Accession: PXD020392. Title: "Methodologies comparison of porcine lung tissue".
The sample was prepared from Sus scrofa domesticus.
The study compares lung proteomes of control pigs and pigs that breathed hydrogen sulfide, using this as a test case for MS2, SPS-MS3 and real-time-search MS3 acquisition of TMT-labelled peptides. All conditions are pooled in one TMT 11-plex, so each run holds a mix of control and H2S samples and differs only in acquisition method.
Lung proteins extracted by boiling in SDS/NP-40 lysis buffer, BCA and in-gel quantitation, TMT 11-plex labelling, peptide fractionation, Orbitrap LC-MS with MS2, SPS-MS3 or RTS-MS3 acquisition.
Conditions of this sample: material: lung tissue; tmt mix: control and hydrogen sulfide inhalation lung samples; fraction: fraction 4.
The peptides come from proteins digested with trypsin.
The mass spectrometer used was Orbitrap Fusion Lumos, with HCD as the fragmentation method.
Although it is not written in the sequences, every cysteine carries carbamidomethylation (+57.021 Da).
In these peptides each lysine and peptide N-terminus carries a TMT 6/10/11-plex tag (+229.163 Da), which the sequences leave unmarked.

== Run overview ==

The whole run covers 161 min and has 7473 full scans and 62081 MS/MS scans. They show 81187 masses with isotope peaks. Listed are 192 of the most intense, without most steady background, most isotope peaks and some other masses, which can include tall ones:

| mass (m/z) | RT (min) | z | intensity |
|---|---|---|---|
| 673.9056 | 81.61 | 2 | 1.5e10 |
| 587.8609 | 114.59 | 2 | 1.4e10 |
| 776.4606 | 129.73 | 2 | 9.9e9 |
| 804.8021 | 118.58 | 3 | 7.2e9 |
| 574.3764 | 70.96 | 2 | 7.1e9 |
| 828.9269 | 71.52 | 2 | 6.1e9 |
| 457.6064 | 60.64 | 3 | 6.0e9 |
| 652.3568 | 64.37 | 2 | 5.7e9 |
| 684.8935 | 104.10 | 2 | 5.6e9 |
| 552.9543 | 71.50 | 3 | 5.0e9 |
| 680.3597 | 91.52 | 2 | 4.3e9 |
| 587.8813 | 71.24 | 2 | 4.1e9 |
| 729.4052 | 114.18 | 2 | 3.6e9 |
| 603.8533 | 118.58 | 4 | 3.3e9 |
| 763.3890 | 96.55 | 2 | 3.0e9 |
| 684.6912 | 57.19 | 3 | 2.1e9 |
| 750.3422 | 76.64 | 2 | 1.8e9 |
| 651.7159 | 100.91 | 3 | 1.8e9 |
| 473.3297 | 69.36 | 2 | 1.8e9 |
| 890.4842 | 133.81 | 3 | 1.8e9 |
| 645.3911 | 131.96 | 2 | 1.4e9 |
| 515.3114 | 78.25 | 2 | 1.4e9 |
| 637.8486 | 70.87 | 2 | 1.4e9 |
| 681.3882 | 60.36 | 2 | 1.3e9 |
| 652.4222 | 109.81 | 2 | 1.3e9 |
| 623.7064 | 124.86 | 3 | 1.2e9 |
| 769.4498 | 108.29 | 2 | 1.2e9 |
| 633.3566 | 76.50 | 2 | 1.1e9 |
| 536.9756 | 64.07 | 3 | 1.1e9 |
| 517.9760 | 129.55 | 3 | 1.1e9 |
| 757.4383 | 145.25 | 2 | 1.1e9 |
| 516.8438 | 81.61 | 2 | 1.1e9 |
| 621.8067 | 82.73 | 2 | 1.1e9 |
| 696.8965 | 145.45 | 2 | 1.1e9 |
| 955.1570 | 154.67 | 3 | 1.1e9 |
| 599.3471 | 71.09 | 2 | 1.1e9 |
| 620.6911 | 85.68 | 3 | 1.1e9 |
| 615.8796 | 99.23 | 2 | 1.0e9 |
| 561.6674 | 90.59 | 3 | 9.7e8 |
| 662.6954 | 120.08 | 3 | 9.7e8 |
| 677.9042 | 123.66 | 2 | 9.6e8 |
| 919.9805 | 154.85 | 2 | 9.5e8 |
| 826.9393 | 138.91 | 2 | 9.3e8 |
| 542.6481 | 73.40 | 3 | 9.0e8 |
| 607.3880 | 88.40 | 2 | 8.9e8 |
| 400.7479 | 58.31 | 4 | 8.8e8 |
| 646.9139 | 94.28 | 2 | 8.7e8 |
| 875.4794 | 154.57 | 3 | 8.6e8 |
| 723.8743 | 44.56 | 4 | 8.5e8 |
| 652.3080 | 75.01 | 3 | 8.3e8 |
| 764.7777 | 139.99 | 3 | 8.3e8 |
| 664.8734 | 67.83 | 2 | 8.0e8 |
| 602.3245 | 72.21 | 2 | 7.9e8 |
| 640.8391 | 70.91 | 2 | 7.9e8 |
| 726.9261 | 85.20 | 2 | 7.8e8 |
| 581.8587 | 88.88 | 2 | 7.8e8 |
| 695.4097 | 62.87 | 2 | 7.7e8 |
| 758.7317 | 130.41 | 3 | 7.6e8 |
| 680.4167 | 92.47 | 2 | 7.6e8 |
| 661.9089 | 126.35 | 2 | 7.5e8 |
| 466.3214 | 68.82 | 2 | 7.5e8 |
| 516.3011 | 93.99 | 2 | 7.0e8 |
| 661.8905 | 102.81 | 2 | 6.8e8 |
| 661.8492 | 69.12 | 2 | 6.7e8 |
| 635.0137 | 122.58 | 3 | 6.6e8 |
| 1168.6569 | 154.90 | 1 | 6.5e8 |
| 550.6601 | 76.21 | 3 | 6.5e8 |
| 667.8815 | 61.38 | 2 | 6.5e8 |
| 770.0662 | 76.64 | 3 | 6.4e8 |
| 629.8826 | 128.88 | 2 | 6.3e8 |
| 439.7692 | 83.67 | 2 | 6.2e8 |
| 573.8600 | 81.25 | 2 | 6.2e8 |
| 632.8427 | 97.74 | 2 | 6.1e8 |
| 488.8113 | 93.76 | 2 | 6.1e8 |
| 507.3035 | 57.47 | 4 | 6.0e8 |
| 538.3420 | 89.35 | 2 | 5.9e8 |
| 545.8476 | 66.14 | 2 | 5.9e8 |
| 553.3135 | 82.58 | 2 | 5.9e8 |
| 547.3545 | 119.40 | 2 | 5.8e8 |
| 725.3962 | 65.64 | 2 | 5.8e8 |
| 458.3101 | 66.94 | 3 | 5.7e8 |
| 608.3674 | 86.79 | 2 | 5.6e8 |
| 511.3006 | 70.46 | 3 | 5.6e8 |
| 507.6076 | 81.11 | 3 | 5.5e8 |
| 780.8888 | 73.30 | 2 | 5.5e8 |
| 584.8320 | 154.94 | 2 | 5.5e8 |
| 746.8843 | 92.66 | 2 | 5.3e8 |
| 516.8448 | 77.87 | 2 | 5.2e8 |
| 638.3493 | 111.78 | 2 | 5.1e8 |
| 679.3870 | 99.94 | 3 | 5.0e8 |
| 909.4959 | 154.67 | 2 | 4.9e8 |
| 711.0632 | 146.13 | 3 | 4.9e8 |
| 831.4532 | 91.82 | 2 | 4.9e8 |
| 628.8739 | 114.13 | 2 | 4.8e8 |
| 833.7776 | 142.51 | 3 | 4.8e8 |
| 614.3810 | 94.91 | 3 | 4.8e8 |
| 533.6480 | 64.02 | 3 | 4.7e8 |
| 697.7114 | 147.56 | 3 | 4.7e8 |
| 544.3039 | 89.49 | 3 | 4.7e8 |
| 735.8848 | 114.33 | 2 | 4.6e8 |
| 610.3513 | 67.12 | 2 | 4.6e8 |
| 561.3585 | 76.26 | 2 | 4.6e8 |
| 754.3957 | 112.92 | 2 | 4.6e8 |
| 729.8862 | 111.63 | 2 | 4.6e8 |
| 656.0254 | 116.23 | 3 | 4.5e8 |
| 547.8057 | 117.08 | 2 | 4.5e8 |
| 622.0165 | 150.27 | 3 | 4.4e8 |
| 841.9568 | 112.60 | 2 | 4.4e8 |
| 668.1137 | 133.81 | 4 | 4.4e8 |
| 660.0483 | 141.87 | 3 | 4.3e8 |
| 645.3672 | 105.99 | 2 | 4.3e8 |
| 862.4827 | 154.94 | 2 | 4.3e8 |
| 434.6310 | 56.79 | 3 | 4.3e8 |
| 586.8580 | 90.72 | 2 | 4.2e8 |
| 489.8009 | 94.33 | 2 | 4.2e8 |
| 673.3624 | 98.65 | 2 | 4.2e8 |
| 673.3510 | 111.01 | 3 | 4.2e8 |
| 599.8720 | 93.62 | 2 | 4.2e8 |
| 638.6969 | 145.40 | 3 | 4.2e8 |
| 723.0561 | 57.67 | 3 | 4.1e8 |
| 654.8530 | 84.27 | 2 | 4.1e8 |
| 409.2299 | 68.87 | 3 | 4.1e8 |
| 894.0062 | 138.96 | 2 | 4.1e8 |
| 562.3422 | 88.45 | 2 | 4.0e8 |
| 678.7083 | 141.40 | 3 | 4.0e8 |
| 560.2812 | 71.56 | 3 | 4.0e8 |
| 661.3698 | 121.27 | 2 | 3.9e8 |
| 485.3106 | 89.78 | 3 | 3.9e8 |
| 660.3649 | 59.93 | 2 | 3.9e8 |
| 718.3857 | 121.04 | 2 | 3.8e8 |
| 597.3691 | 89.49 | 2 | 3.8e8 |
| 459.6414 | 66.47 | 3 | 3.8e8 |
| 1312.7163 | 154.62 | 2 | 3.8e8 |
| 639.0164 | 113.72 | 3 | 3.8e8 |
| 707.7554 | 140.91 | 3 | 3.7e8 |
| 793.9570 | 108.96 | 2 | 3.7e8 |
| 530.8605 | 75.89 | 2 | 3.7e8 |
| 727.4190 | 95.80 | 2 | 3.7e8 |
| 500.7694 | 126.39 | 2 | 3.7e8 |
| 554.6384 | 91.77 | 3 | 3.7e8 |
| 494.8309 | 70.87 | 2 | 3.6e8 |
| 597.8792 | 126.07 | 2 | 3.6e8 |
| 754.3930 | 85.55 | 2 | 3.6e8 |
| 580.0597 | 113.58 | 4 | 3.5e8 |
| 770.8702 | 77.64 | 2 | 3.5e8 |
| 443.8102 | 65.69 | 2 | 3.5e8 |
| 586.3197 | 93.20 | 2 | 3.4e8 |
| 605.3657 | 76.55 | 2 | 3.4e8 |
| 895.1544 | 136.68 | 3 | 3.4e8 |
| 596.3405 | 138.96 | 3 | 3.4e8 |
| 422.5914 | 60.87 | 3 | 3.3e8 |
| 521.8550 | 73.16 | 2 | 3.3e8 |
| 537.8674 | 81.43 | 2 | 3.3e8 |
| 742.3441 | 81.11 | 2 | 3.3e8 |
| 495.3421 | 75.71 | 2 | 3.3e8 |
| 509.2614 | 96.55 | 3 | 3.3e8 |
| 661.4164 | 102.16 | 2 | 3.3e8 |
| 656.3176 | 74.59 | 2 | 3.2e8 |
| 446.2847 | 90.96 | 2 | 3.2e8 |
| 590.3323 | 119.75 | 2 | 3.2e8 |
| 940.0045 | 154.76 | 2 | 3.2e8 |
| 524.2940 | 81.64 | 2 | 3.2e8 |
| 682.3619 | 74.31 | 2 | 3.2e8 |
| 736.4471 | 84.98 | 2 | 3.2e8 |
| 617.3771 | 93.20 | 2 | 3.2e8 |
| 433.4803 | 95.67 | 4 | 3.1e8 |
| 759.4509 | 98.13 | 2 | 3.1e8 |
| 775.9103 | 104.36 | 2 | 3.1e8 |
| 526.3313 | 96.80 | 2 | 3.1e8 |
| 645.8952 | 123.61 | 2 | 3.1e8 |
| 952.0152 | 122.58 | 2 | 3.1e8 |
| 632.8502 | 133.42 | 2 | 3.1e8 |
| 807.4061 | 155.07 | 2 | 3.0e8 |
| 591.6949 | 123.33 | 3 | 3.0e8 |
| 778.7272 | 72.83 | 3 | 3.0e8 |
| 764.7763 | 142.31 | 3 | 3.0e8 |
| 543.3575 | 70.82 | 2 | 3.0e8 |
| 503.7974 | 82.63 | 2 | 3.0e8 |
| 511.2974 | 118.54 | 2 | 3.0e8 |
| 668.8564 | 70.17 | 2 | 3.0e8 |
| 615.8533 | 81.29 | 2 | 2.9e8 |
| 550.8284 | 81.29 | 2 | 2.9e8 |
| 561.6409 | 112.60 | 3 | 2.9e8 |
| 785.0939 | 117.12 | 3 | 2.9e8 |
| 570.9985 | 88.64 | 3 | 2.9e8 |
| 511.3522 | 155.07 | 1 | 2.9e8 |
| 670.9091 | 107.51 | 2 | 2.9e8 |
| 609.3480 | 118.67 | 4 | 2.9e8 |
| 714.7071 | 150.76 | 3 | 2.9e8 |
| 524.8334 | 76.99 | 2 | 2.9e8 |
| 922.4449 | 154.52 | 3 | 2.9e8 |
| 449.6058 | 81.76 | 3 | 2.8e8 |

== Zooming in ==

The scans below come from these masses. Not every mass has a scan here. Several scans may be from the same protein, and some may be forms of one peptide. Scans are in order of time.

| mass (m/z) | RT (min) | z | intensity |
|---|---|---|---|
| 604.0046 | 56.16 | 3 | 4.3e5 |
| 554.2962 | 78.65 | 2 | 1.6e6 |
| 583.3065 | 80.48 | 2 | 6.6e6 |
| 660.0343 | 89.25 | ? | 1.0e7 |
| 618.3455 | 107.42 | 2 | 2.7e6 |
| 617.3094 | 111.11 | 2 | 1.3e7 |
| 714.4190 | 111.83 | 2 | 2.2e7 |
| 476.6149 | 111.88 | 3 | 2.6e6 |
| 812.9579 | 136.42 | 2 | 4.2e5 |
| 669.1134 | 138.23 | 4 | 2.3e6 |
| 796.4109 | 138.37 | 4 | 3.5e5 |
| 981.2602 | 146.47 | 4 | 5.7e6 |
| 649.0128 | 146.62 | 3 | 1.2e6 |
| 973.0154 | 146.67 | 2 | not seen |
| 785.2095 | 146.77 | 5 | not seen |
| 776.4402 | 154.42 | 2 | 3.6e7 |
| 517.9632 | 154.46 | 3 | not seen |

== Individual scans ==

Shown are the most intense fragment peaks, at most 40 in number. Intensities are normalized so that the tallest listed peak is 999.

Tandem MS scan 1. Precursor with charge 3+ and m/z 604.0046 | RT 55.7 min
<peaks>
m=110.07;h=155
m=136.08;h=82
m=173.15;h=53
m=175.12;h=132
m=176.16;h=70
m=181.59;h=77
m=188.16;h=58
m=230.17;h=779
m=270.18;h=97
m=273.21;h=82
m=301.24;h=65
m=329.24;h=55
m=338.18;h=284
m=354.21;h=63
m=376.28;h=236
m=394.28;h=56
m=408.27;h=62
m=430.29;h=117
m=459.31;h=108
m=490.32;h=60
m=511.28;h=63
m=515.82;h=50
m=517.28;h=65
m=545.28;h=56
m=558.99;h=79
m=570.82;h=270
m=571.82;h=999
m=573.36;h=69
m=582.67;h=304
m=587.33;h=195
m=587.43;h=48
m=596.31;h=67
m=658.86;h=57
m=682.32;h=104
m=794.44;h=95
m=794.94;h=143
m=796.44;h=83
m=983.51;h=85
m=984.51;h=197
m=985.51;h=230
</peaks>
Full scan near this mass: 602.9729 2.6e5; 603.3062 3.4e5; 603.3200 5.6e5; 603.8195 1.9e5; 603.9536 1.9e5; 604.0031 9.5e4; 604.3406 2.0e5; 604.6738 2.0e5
Fragment assignments: y1+ 376.28, y2+ 490.32, b1+ 587.43, b3++ 408.27, b6++ 587.33, y3-CH4SO+ 573.36, parent-CH4SO+++ 582.67, whole tag 230.17
Match: KVENEDM[+15.9949]NK
Assignment confidence: high, 90%
Could also be: none in contention
Protein: Septin (A0A8D1AV54)

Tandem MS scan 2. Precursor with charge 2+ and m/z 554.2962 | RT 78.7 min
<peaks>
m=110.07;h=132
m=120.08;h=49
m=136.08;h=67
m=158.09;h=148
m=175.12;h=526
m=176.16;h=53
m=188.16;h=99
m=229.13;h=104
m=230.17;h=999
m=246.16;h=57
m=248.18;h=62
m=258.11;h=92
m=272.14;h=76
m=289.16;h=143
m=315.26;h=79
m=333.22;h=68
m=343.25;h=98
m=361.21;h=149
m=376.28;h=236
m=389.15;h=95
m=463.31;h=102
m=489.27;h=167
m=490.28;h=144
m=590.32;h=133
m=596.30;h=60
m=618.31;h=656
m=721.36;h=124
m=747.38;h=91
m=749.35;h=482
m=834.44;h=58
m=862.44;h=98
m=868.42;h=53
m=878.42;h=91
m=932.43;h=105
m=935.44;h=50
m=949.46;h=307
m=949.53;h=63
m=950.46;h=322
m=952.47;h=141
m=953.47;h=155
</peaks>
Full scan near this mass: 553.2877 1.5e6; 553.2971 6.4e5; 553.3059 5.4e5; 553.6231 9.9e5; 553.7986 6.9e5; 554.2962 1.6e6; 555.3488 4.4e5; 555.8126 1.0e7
Fragment assignments: y1+ 175.12, y2+ 246.16, y4+ 490.28, y6+ 747.38, b1+ 361.21, b2+ 489.27, b3+ 618.31, b4+ 749.35, b5+ 862.44, y1-NH3+ 158.09, y2-NH3+ 229.13, a1+ 333.22, a3+ 590.32, a4+ 721.36, a5+ 834.44, internal-QE 258.11, internal-QEM 389.15, whole tag 230.17
Match: MQEMIAR
Assignment confidence: very high, 99%
Could also be: none in contention
Protein: Septin (A0A8D1AV54)

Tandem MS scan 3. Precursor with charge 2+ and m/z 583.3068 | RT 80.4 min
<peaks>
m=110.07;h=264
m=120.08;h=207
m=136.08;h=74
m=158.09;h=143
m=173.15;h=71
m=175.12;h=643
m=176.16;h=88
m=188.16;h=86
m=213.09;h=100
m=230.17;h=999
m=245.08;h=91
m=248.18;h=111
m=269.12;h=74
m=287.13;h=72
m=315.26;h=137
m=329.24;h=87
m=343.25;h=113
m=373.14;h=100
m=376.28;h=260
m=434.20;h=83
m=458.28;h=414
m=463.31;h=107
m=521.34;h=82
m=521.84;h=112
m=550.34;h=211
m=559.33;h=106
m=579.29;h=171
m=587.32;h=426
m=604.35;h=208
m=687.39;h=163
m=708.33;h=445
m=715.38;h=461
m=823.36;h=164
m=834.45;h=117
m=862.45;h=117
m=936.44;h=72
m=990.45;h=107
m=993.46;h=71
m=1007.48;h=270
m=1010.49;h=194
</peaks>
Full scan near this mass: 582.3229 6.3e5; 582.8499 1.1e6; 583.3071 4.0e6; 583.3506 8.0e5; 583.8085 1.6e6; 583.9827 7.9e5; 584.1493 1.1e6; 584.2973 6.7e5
Fragment assignments: y1+ 175.12, y4+ 579.29, y5+ 708.33, y6+ 823.36, b1+ 343.25, b2+ 458.28, b3+ 587.32, b4+ 715.38, b5+ 862.45, y1-NH3+ 158.09, y2-NH3+ 287.13, y3-NH3+ 434.20, a1+ 315.26, a3+ 559.33, a4+ 687.39, a5+ 834.45, internal-DE 245.08, internal-DEQ 373.14, imm. F 120.08, whole tag 230.17
Match: IDEQFER
Assignment confidence: very high, 99%
Could also be: none in contention
Protein: Septin (A0A8D1AV54)

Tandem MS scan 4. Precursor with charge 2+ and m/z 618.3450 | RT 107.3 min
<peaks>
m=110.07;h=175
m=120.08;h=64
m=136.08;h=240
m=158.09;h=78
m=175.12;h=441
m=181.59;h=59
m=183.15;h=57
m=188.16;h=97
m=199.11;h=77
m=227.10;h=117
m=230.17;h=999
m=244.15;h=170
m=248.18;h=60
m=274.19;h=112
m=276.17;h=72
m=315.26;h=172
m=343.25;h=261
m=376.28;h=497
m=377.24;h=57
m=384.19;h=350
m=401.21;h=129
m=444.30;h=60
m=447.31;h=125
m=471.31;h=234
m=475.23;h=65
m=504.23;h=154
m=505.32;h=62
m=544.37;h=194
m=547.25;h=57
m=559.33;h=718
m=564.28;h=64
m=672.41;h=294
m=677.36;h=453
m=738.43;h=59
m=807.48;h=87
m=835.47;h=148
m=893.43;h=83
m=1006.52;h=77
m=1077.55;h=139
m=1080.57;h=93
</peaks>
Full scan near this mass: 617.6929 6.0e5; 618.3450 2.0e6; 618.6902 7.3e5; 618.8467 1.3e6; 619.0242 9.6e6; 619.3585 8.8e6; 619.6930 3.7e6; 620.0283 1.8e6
Fragment assignments: y1+ 175.12, y3+ 401.21, y4+ 564.28, y5+ 677.36, y7+ 893.43, b1+ 343.25, b2+ 444.30, b3+ 559.33, b4+ 672.41, b5+ 835.47, y1-NH3+ 158.09, y3-NH3+ 384.19, y4-NH3+ 547.25, a1+ 315.26, a5+ 807.48, internal-PE-CO 199.11, internal-PE 227.10, imm. Y 136.08, whole tag 230.17
Match: LTDLYPER
Assignment confidence: very high, 99%
Could also be: none in contention
Protein: Septin (A0A8D1AV54)

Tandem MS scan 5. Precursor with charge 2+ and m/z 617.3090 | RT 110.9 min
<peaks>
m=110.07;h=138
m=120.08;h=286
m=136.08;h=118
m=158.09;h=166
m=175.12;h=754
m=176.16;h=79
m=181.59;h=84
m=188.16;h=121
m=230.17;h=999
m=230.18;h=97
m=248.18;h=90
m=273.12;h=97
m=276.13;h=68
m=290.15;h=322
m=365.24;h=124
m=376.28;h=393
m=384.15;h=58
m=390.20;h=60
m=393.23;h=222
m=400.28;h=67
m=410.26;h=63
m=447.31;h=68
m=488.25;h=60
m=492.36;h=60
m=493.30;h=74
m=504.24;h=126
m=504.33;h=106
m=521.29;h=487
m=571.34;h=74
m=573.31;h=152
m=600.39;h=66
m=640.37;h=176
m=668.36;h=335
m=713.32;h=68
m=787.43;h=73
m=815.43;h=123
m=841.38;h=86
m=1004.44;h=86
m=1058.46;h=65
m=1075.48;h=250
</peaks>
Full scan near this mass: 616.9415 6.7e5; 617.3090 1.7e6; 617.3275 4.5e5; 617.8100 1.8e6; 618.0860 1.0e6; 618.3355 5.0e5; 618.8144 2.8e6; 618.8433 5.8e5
Fragment assignments: y1+ 175.12, y2+ 290.15, y5+ 713.32, y6+ 841.38, b1+ 393.23, b2+ 521.29, b3+ 668.36, b4+ 815.43, y1-NH3+ 158.09, y2-NH3+ 273.12, a1+ 365.24, a2+ 493.30, a3+ 640.37, a4+ 787.43, internal-QF 276.13, imm. F 120.08, imm. Y 136.08, whole tag 230.17
Match: YQFFEDR
Assignment confidence: very high, 99%
Could also be: none in contention
Protein: UDP-glucose ceramide glucosyltransferase-like 1 (UGGT1, A0A8D0KI27)

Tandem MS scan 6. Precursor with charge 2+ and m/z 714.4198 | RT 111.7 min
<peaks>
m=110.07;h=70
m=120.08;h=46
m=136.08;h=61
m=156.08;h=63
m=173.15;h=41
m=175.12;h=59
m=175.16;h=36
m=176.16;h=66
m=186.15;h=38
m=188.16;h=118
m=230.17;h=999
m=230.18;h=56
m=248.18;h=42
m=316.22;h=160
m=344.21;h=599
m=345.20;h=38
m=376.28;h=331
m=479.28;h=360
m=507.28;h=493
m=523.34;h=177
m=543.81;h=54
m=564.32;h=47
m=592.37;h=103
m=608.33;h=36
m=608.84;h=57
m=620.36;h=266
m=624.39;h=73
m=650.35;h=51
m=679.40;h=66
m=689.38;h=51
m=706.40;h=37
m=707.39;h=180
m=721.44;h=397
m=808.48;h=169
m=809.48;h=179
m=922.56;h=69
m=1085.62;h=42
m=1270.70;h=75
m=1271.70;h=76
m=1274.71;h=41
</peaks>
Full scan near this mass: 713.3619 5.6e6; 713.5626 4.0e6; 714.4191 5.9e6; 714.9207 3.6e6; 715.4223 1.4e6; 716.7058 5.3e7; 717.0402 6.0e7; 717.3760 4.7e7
Fragment assignments: y1+ 376.28, y2+ 523.34, y3+ 624.39, y4+ 721.44, y5+ 808.48, b1+ 344.21, b2+ 507.28, b3+ 620.36, b4+ 707.39, b4-H2O+ 689.38, a1+ 316.22, a2+ 479.28, a3+ 592.37, a4+ 679.40, imm. F 120.08, imm. Y 136.08, whole tag 230.17
Match: NYLSPTFK
Assignment confidence: very high, 99%
Could also be: none in contention
Protein: UDP-glucose ceramide glucosyltransferase-like 1 (UGGT1, A0A8D0KI27)

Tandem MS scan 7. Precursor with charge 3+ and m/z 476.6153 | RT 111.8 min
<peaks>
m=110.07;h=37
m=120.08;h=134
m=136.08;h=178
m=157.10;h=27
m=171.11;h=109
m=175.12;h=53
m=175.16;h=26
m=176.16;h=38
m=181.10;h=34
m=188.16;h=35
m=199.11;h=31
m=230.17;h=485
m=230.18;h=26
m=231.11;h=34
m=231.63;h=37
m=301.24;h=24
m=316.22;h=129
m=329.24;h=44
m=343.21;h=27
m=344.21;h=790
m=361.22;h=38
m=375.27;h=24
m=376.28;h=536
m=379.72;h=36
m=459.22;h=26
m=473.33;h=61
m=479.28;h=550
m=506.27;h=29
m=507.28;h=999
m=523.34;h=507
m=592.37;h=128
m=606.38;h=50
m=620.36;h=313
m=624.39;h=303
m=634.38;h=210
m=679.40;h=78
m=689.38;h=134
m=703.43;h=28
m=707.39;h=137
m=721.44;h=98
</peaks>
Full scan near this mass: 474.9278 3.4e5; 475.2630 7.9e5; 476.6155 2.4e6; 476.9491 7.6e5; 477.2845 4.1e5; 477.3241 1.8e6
Same neutral mass as scan 6, in a different charge state and at about the same time. Shared peaks include scan 6's b1+, b2+, b3+, b4+, y1+, y2+, y3+ and y4+.
Fragment assignments: y1+ 376.28, y2+ 523.34, y3+ 624.39, y4+ 721.44, b1+ 344.21, b2+ 507.28, b3+ 620.36, b4+ 707.39, y3-H2O+ 606.38, y4-H2O+ 703.43, b4-H2O+ 689.38, a1+ 316.22, a2+ 479.28, a3+ 592.37, a4+ 679.40, internal-PT-CO 171.11, internal-PT-H2O 181.10, internal-PT 199.11, imm. F 120.08, imm. Y 136.08, whole tag 230.17
Match: NYLSPTFK
Assignment confidence: very high, 99%
Could also be: none in contention
Protein: UDP-glucose ceramide glucosyltransferase-like 1 (UGGT1, A0A8D0KI27)

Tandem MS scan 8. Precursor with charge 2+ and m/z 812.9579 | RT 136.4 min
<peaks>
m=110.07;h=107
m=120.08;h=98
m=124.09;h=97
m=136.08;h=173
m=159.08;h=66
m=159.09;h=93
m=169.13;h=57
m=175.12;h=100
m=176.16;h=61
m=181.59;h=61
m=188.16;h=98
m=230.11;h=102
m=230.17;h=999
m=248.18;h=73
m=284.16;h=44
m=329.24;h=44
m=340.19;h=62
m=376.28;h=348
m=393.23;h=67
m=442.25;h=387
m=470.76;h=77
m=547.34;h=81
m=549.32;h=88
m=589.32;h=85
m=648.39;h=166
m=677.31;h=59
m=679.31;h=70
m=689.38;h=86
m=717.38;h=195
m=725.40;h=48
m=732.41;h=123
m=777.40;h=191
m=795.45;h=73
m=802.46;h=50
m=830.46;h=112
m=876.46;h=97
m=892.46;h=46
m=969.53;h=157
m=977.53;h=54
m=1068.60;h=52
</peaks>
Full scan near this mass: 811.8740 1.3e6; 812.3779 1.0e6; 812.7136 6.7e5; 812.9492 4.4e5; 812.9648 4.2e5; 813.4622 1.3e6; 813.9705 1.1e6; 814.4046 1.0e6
Fragment assignments: y1+ 376.28, y3+ 547.34, y4+ 648.39, y5+ 795.45, b2+ 442.25, b3+ 589.32, b4+ 717.38, b5+ 830.46, b6+ 977.53, a4+ 689.38, a5+ 802.46, imm. F 120.08, whole tag 230.17
Match: PDFQLFTGNK
Assignment confidence: very high, 99%
Could also be: none in contention
Protein: ERO1-like protein alpha (ERO1A, B6CVD7)

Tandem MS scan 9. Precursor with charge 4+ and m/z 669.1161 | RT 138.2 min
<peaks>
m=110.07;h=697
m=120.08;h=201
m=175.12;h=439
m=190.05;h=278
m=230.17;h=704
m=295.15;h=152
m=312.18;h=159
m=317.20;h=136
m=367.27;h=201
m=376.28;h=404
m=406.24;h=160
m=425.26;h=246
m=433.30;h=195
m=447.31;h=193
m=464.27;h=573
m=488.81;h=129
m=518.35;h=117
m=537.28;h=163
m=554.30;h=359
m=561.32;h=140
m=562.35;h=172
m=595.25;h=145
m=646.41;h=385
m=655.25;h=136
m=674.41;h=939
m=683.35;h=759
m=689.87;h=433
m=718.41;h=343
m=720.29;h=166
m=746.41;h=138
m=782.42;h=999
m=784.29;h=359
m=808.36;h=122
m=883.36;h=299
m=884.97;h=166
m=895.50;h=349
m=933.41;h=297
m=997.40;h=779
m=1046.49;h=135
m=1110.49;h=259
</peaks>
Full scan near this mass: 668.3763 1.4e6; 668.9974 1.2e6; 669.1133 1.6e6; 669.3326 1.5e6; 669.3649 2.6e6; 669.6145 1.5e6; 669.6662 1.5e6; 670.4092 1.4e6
Fragment assignments: y1+ 376.28, y2++ 367.27, y5++ 488.81, y6++ 562.35, b1+ 317.20, b2+ 464.27, b3+ 561.32, b4+ 674.41, b5++ 406.24, b7++ 537.28, a4+ 646.41, imm. H 110.07, imm. F 120.08, whole tag 230.17
Match: SFPLHFDENSFFAGDKK
Assignment confidence: very high, 99%
Could also be: none in contention
Protein: ERO1-like protein alpha (ERO1A, B6CVD7)

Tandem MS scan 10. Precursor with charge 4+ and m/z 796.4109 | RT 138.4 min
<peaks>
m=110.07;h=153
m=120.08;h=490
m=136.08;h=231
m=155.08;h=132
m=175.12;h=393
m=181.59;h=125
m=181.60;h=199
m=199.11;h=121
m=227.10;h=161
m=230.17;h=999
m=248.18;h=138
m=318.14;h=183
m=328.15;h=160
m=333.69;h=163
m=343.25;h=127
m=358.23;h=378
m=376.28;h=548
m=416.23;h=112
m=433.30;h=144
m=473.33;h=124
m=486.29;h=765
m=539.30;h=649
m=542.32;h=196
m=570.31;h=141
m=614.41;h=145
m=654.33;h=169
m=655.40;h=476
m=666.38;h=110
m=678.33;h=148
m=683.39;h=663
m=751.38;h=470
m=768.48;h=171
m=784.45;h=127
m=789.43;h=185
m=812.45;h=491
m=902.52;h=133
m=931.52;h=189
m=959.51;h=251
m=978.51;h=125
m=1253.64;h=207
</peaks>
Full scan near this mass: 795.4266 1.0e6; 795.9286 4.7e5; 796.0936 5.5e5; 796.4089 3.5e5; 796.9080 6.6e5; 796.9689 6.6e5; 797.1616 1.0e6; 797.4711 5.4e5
Fragment assignments: y1+ 175.12, y4+ 539.30, y5+ 654.33, y6+ 751.38, y8+ 978.51, y11+ 1253.64, b1+ 358.23, b2+ 486.29, b5+ 812.45, b6+ 959.51, b4-H2O+ 666.38, a5+ 784.45, a6+ 931.52, internal-PG 155.08, internal-PT 199.11, internal-PE 227.10, internal-PGY 318.14, internal-PET 328.15, imm. H 110.07, imm. F 120.08, imm. Y 136.08, whole tag 230.17
Match: QQPTQFINPETPGYVGFANLPN[+0.9840]QVHR
Assignment confidence: high, 90%
Could also be: none in contention
Protein: Septin (A0A8D1AV54)

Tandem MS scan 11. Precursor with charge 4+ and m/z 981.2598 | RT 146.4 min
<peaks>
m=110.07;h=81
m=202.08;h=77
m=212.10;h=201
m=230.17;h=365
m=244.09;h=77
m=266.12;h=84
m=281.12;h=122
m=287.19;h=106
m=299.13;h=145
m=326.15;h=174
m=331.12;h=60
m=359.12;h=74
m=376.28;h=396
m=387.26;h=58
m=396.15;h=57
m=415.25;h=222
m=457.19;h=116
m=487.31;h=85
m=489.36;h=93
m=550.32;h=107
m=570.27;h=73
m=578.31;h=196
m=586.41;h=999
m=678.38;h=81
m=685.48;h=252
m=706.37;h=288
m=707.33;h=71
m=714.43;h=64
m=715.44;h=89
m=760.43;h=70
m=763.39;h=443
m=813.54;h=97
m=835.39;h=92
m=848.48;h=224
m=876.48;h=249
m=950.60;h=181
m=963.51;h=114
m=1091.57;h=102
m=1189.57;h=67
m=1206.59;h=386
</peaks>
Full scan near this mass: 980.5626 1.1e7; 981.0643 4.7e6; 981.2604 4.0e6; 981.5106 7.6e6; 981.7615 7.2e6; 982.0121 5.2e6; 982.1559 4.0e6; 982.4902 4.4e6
Fragment assignments: y1+ 376.28, y2+ 489.36, y3+ 586.41, y4+ 685.48, y5+ 813.54, y6+ 950.60, y11++ 760.43, b1+ 287.19, b2+ 415.25, b3+ 578.31, b4+ 706.37, b5+ 763.39, b6+ 876.48, b7+ 963.51, b8+ 1091.57, b9+ 1206.59, b9-NH3+ 1189.57, a2+ 387.26, a3+ 550.32, a4+ 678.38, a6+ 848.48, internal-NS 202.08, internal-PN 212.10, internal-QD 244.09, internal-HQ 266.12, internal-PNS-H2O 281.12, internal-PNS 299.13, internal-PNN 326.15, internal-SQD 331.12, internal-DQD 359.12, internal-PNNM 457.19, internal-PNNMI 570.27, internal-PNNMIH 707.33, imm. H 110.07, whole tag 230.17
Match: GQYQGLSQDPNSLSNLDQDLPNNMIHQVPIK
Assignment confidence: very high, 99%
Could also be: none in contention
Protein: UDP-glucose ceramide glucosyltransferase-like 1 (UGGT1, A0A8D0KI27)

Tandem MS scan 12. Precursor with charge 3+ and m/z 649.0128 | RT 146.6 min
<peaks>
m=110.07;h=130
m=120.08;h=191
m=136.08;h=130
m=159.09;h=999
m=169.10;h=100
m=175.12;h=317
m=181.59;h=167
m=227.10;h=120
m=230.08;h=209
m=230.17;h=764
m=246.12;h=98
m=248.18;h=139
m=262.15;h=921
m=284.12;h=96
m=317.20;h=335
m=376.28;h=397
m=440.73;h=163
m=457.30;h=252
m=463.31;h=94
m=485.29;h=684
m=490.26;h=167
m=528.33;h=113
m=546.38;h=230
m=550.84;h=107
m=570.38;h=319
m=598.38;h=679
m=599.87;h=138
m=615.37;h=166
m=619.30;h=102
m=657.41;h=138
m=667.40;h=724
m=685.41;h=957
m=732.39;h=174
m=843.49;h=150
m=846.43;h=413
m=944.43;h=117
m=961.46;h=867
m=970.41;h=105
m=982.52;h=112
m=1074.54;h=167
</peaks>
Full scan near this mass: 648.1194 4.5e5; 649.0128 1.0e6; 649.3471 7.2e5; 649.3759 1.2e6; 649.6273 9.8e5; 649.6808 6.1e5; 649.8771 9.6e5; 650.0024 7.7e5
Fragment assignments: y1+ 175.12, y2+ 262.15, y4+ 490.26, y5+ 619.30, y6+ 732.39, y7+ 846.43, y8+ 961.46, y9+ 1074.54, b1+ 317.20, b3+ 485.29, b4+ 598.38, b5+ 685.41, y8-NH3+ 944.43, b5-H2O+ 667.40, a3+ 457.30, a4+ 570.38, a5+ 657.41, internal-PA 169.10, internal-N[+0.9840]N 230.08, imm. W 159.09, whole tag 230.17
Match: SPAISWIN[+0.9840]NLELDSR
Assignment confidence: high, 90%
Could also be: none in contention
Protein: UDP-glucose ceramide glucosyltransferase-like 1 (UGGT1, A0A8D0KI27)

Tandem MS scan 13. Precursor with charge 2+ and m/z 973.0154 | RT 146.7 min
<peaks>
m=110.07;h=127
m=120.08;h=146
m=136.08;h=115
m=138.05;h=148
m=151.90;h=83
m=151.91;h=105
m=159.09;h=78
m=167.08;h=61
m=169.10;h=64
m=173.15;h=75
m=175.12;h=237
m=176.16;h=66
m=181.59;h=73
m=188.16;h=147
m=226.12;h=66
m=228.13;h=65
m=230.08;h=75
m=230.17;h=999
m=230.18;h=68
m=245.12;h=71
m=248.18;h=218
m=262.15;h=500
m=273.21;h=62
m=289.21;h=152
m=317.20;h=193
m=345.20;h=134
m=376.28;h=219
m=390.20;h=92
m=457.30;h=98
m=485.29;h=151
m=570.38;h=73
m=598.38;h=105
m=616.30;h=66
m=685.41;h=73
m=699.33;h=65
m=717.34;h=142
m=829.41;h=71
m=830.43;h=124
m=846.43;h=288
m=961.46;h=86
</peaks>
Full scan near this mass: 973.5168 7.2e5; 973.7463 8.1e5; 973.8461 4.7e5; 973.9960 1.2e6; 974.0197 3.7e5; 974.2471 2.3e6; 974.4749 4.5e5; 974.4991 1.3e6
Same neutral mass as scan 12, at another charge and at about the same time. Recurring here: scan 12's b1+, b3+, b4+, b5+, y1+, y2+, y7+ and y8+.
Fragment assignments: y1+ 175.12, y2+ 262.15, y7+ 846.43, y8+ 961.46, b1+ 317.20, b3+ 485.29, b4+ 598.38, b5+ 685.41, y2-NH3+ 245.12, y7-NH3+ 829.41, a1+ 289.21, a3+ 457.30, a4+ 570.38, imm. W 159.09, whole tag 230.17
Match: SPAISWIN[+0.9840]NLELDSR
Assignment confidence: high, 90%
Could also be: none in contention
Protein: UDP-glucose ceramide glucosyltransferase-like 1 (UGGT1, A0A8D0KI27)

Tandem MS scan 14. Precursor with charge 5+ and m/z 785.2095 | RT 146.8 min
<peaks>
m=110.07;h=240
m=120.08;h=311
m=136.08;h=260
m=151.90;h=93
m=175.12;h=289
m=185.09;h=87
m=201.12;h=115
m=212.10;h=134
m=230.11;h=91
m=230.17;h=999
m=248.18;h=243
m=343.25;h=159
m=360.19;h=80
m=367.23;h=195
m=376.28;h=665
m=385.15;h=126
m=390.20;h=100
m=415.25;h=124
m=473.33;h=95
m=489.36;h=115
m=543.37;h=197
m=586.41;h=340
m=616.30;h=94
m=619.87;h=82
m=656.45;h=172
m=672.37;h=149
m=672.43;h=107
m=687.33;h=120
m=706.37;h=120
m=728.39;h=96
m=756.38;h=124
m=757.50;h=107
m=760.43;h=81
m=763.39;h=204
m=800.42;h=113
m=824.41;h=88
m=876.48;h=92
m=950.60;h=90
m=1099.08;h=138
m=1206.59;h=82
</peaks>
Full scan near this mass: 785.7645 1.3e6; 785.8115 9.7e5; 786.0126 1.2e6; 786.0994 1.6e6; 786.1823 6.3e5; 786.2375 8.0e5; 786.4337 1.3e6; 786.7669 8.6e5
Same neutral mass as scan 11, in a different charge state and at about the same time. Recurring here: scan 11's b5+, b6+, b9+, y1+, y2+, y3+, y6+ and y11++.
Fragment assignments: y1+ 376.28, y2+ 489.36, y3+ 586.41, y6+ 950.60, y11++ 760.43, b2+ 415.25, b4+ 706.37, b5+ 763.39, b6+ 876.48, b9+ 1206.59, imm. H 110.07, imm. Y 136.08, whole tag 230.17
Match: GQYQGLSQDPNSLSNLDQDLPNNMIHQVPIK
Assignment confidence: high, 90%
Could also be: none in contention
Protein: UDP-glucose ceramide glucosyltransferase-like 1 (UGGT1, A0A8D0KI27)

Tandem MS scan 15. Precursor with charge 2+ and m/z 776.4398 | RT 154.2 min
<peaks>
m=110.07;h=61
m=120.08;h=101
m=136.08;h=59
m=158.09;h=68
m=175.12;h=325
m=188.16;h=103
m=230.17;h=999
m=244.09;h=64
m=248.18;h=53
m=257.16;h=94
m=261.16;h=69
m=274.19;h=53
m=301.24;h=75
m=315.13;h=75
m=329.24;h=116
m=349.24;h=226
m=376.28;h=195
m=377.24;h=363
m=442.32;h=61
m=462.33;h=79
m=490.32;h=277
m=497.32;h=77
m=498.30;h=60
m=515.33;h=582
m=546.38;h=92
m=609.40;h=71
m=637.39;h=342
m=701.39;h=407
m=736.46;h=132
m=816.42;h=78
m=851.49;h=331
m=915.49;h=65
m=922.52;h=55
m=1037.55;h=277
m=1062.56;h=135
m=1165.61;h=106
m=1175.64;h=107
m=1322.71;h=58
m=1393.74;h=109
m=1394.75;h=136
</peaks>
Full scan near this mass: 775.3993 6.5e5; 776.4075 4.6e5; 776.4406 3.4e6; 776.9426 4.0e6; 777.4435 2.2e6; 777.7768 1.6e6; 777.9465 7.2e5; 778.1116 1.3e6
Fragment assignments: y1+ 175.12, y2+ 274.19, y4+ 515.33, y6+ 701.39, y7+ 816.42, y8+ 915.49, y9+ 1062.56, y10+ 1175.64, b1+ 377.24, b2+ 490.32, b3+ 637.39, b4+ 736.46, b5+ 851.49, b6+ 922.52, b7+ 1037.55, b8+ 1165.61, y1-NH3+ 158.09, y2-NH3+ 257.16, y4-H2O+ 497.32, y4-NH3+ 498.30, a1+ 349.24, a2+ 462.33, a3+ 609.40, internal-DQ 244.09, internal-LF 261.16, internal-ADQ 315.13, imm. F 120.08, whole tag 230.17
Match: FLFVDADQIVR
Assignment confidence: very high, 99%
Could also be: none in contention
Protein: UDP-glucose ceramide glucosyltransferase-like 1 (UGGT1, A0A8D0KI27)

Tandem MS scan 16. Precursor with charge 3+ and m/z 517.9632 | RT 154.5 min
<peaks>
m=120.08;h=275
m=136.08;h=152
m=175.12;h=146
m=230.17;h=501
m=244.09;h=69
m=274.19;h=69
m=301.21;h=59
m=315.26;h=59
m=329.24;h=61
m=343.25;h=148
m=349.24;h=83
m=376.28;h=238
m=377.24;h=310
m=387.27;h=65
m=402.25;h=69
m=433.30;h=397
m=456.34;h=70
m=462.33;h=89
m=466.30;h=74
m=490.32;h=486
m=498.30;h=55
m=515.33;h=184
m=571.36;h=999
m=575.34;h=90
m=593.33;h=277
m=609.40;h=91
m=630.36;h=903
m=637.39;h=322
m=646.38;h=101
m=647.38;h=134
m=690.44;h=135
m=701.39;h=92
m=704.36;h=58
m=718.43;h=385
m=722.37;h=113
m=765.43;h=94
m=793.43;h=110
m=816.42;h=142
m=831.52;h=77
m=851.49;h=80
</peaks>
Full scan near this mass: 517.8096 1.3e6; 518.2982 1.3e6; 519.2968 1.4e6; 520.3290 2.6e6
The same neutral mass as scan 15, in a different charge state and at about the same time. The peaks in common include that scan's b2+, b3+, b5+, y1+, y2+, y4+, y6+ and y7+.
Fragment assignments: y1+ 175.12, y2+ 274.19, y3+ 387.27, y4+ 515.33, y6+ 701.39, y7+ 816.42, b1+ 377.24, b2+ 490.32, b3+ 637.39, b5+ 851.49, y4-NH3+ 498.30, a1+ 349.24, a2+ 462.33, a3+ 609.40, internal-DQ 244.09, imm. F 120.08, whole tag 230.17
Match: FLFVDADQIVR
Assignment confidence: very high, 99%
Could also be: none in contention
Protein: UDP-glucose ceramide glucosyltransferase-like 1 (UGGT1, A0A8D0KI27)

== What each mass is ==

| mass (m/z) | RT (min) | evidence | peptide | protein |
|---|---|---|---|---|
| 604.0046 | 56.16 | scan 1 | KVENEDM[+15.9949]NK | Septin (A0A8D1AV54) |
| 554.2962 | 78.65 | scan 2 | MQEMIAR | Septin (A0A8D1AV54) |
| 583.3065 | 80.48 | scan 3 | IDEQFER | Septin (A0A8D1AV54) |
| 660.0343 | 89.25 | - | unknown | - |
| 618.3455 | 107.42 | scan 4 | LTDLYPER | Septin (A0A8D1AV54) |
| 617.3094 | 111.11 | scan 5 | YQFFEDR | UGGT1 |
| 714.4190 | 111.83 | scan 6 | NYLSPTFK | UGGT1 |
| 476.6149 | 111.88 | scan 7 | NYLSPTFK | UGGT1 |
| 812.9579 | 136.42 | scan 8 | PDFQLFTGNK | ERO1A |
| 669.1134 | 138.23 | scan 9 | SFPLHFDENSFFAGDKK | ERO1A |
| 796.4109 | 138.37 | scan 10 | QQPTQFINPETPGYVGFANLPN[+0.9840]QVHR | Septin (A0A8D1AV54) |
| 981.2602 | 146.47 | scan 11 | GQYQGLSQDPNSLSNLDQDLPNNMIHQVPIK | UGGT1 |
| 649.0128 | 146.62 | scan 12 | SPAISWIN[+0.9840]NLELDSR | UGGT1 |
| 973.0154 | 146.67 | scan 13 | SPAISWIN[+0.9840]NLELDSR | UGGT1 |
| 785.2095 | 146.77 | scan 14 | GQYQGLSQDPNSLSNLDQDLPNNMIHQVPIK | UGGT1 |
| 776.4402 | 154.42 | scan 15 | FLFVDADQIVR | UGGT1 |
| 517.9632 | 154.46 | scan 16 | FLFVDADQIVR | UGGT1 |

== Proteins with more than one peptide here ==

- Scans 1, 2, 3, 4 and 10: 5 peptides of Septin (A0A8D1AV54). These scans cover residues 39-64, 94-101, 157-163, 345-353 and 367-373 of its 396 residues.
- Scans 5, 6, 7, 11, 12, 13, 14, 15 and 16: 5 peptides of UDP-glucose ceramide glucosyltransferase-like 1 (UGGT1, A0A8D0KI27). These scans cover residues 457-471, 968-974, 1296-1303, 1357-1367 and 1439-1469 of its 1565 residues.
- Scans 8 and 9: 2 peptides of ERO1-like protein alpha (ERO1A, B6CVD7). These scans cover residues 325-334 and 353-369 of its 468 residues.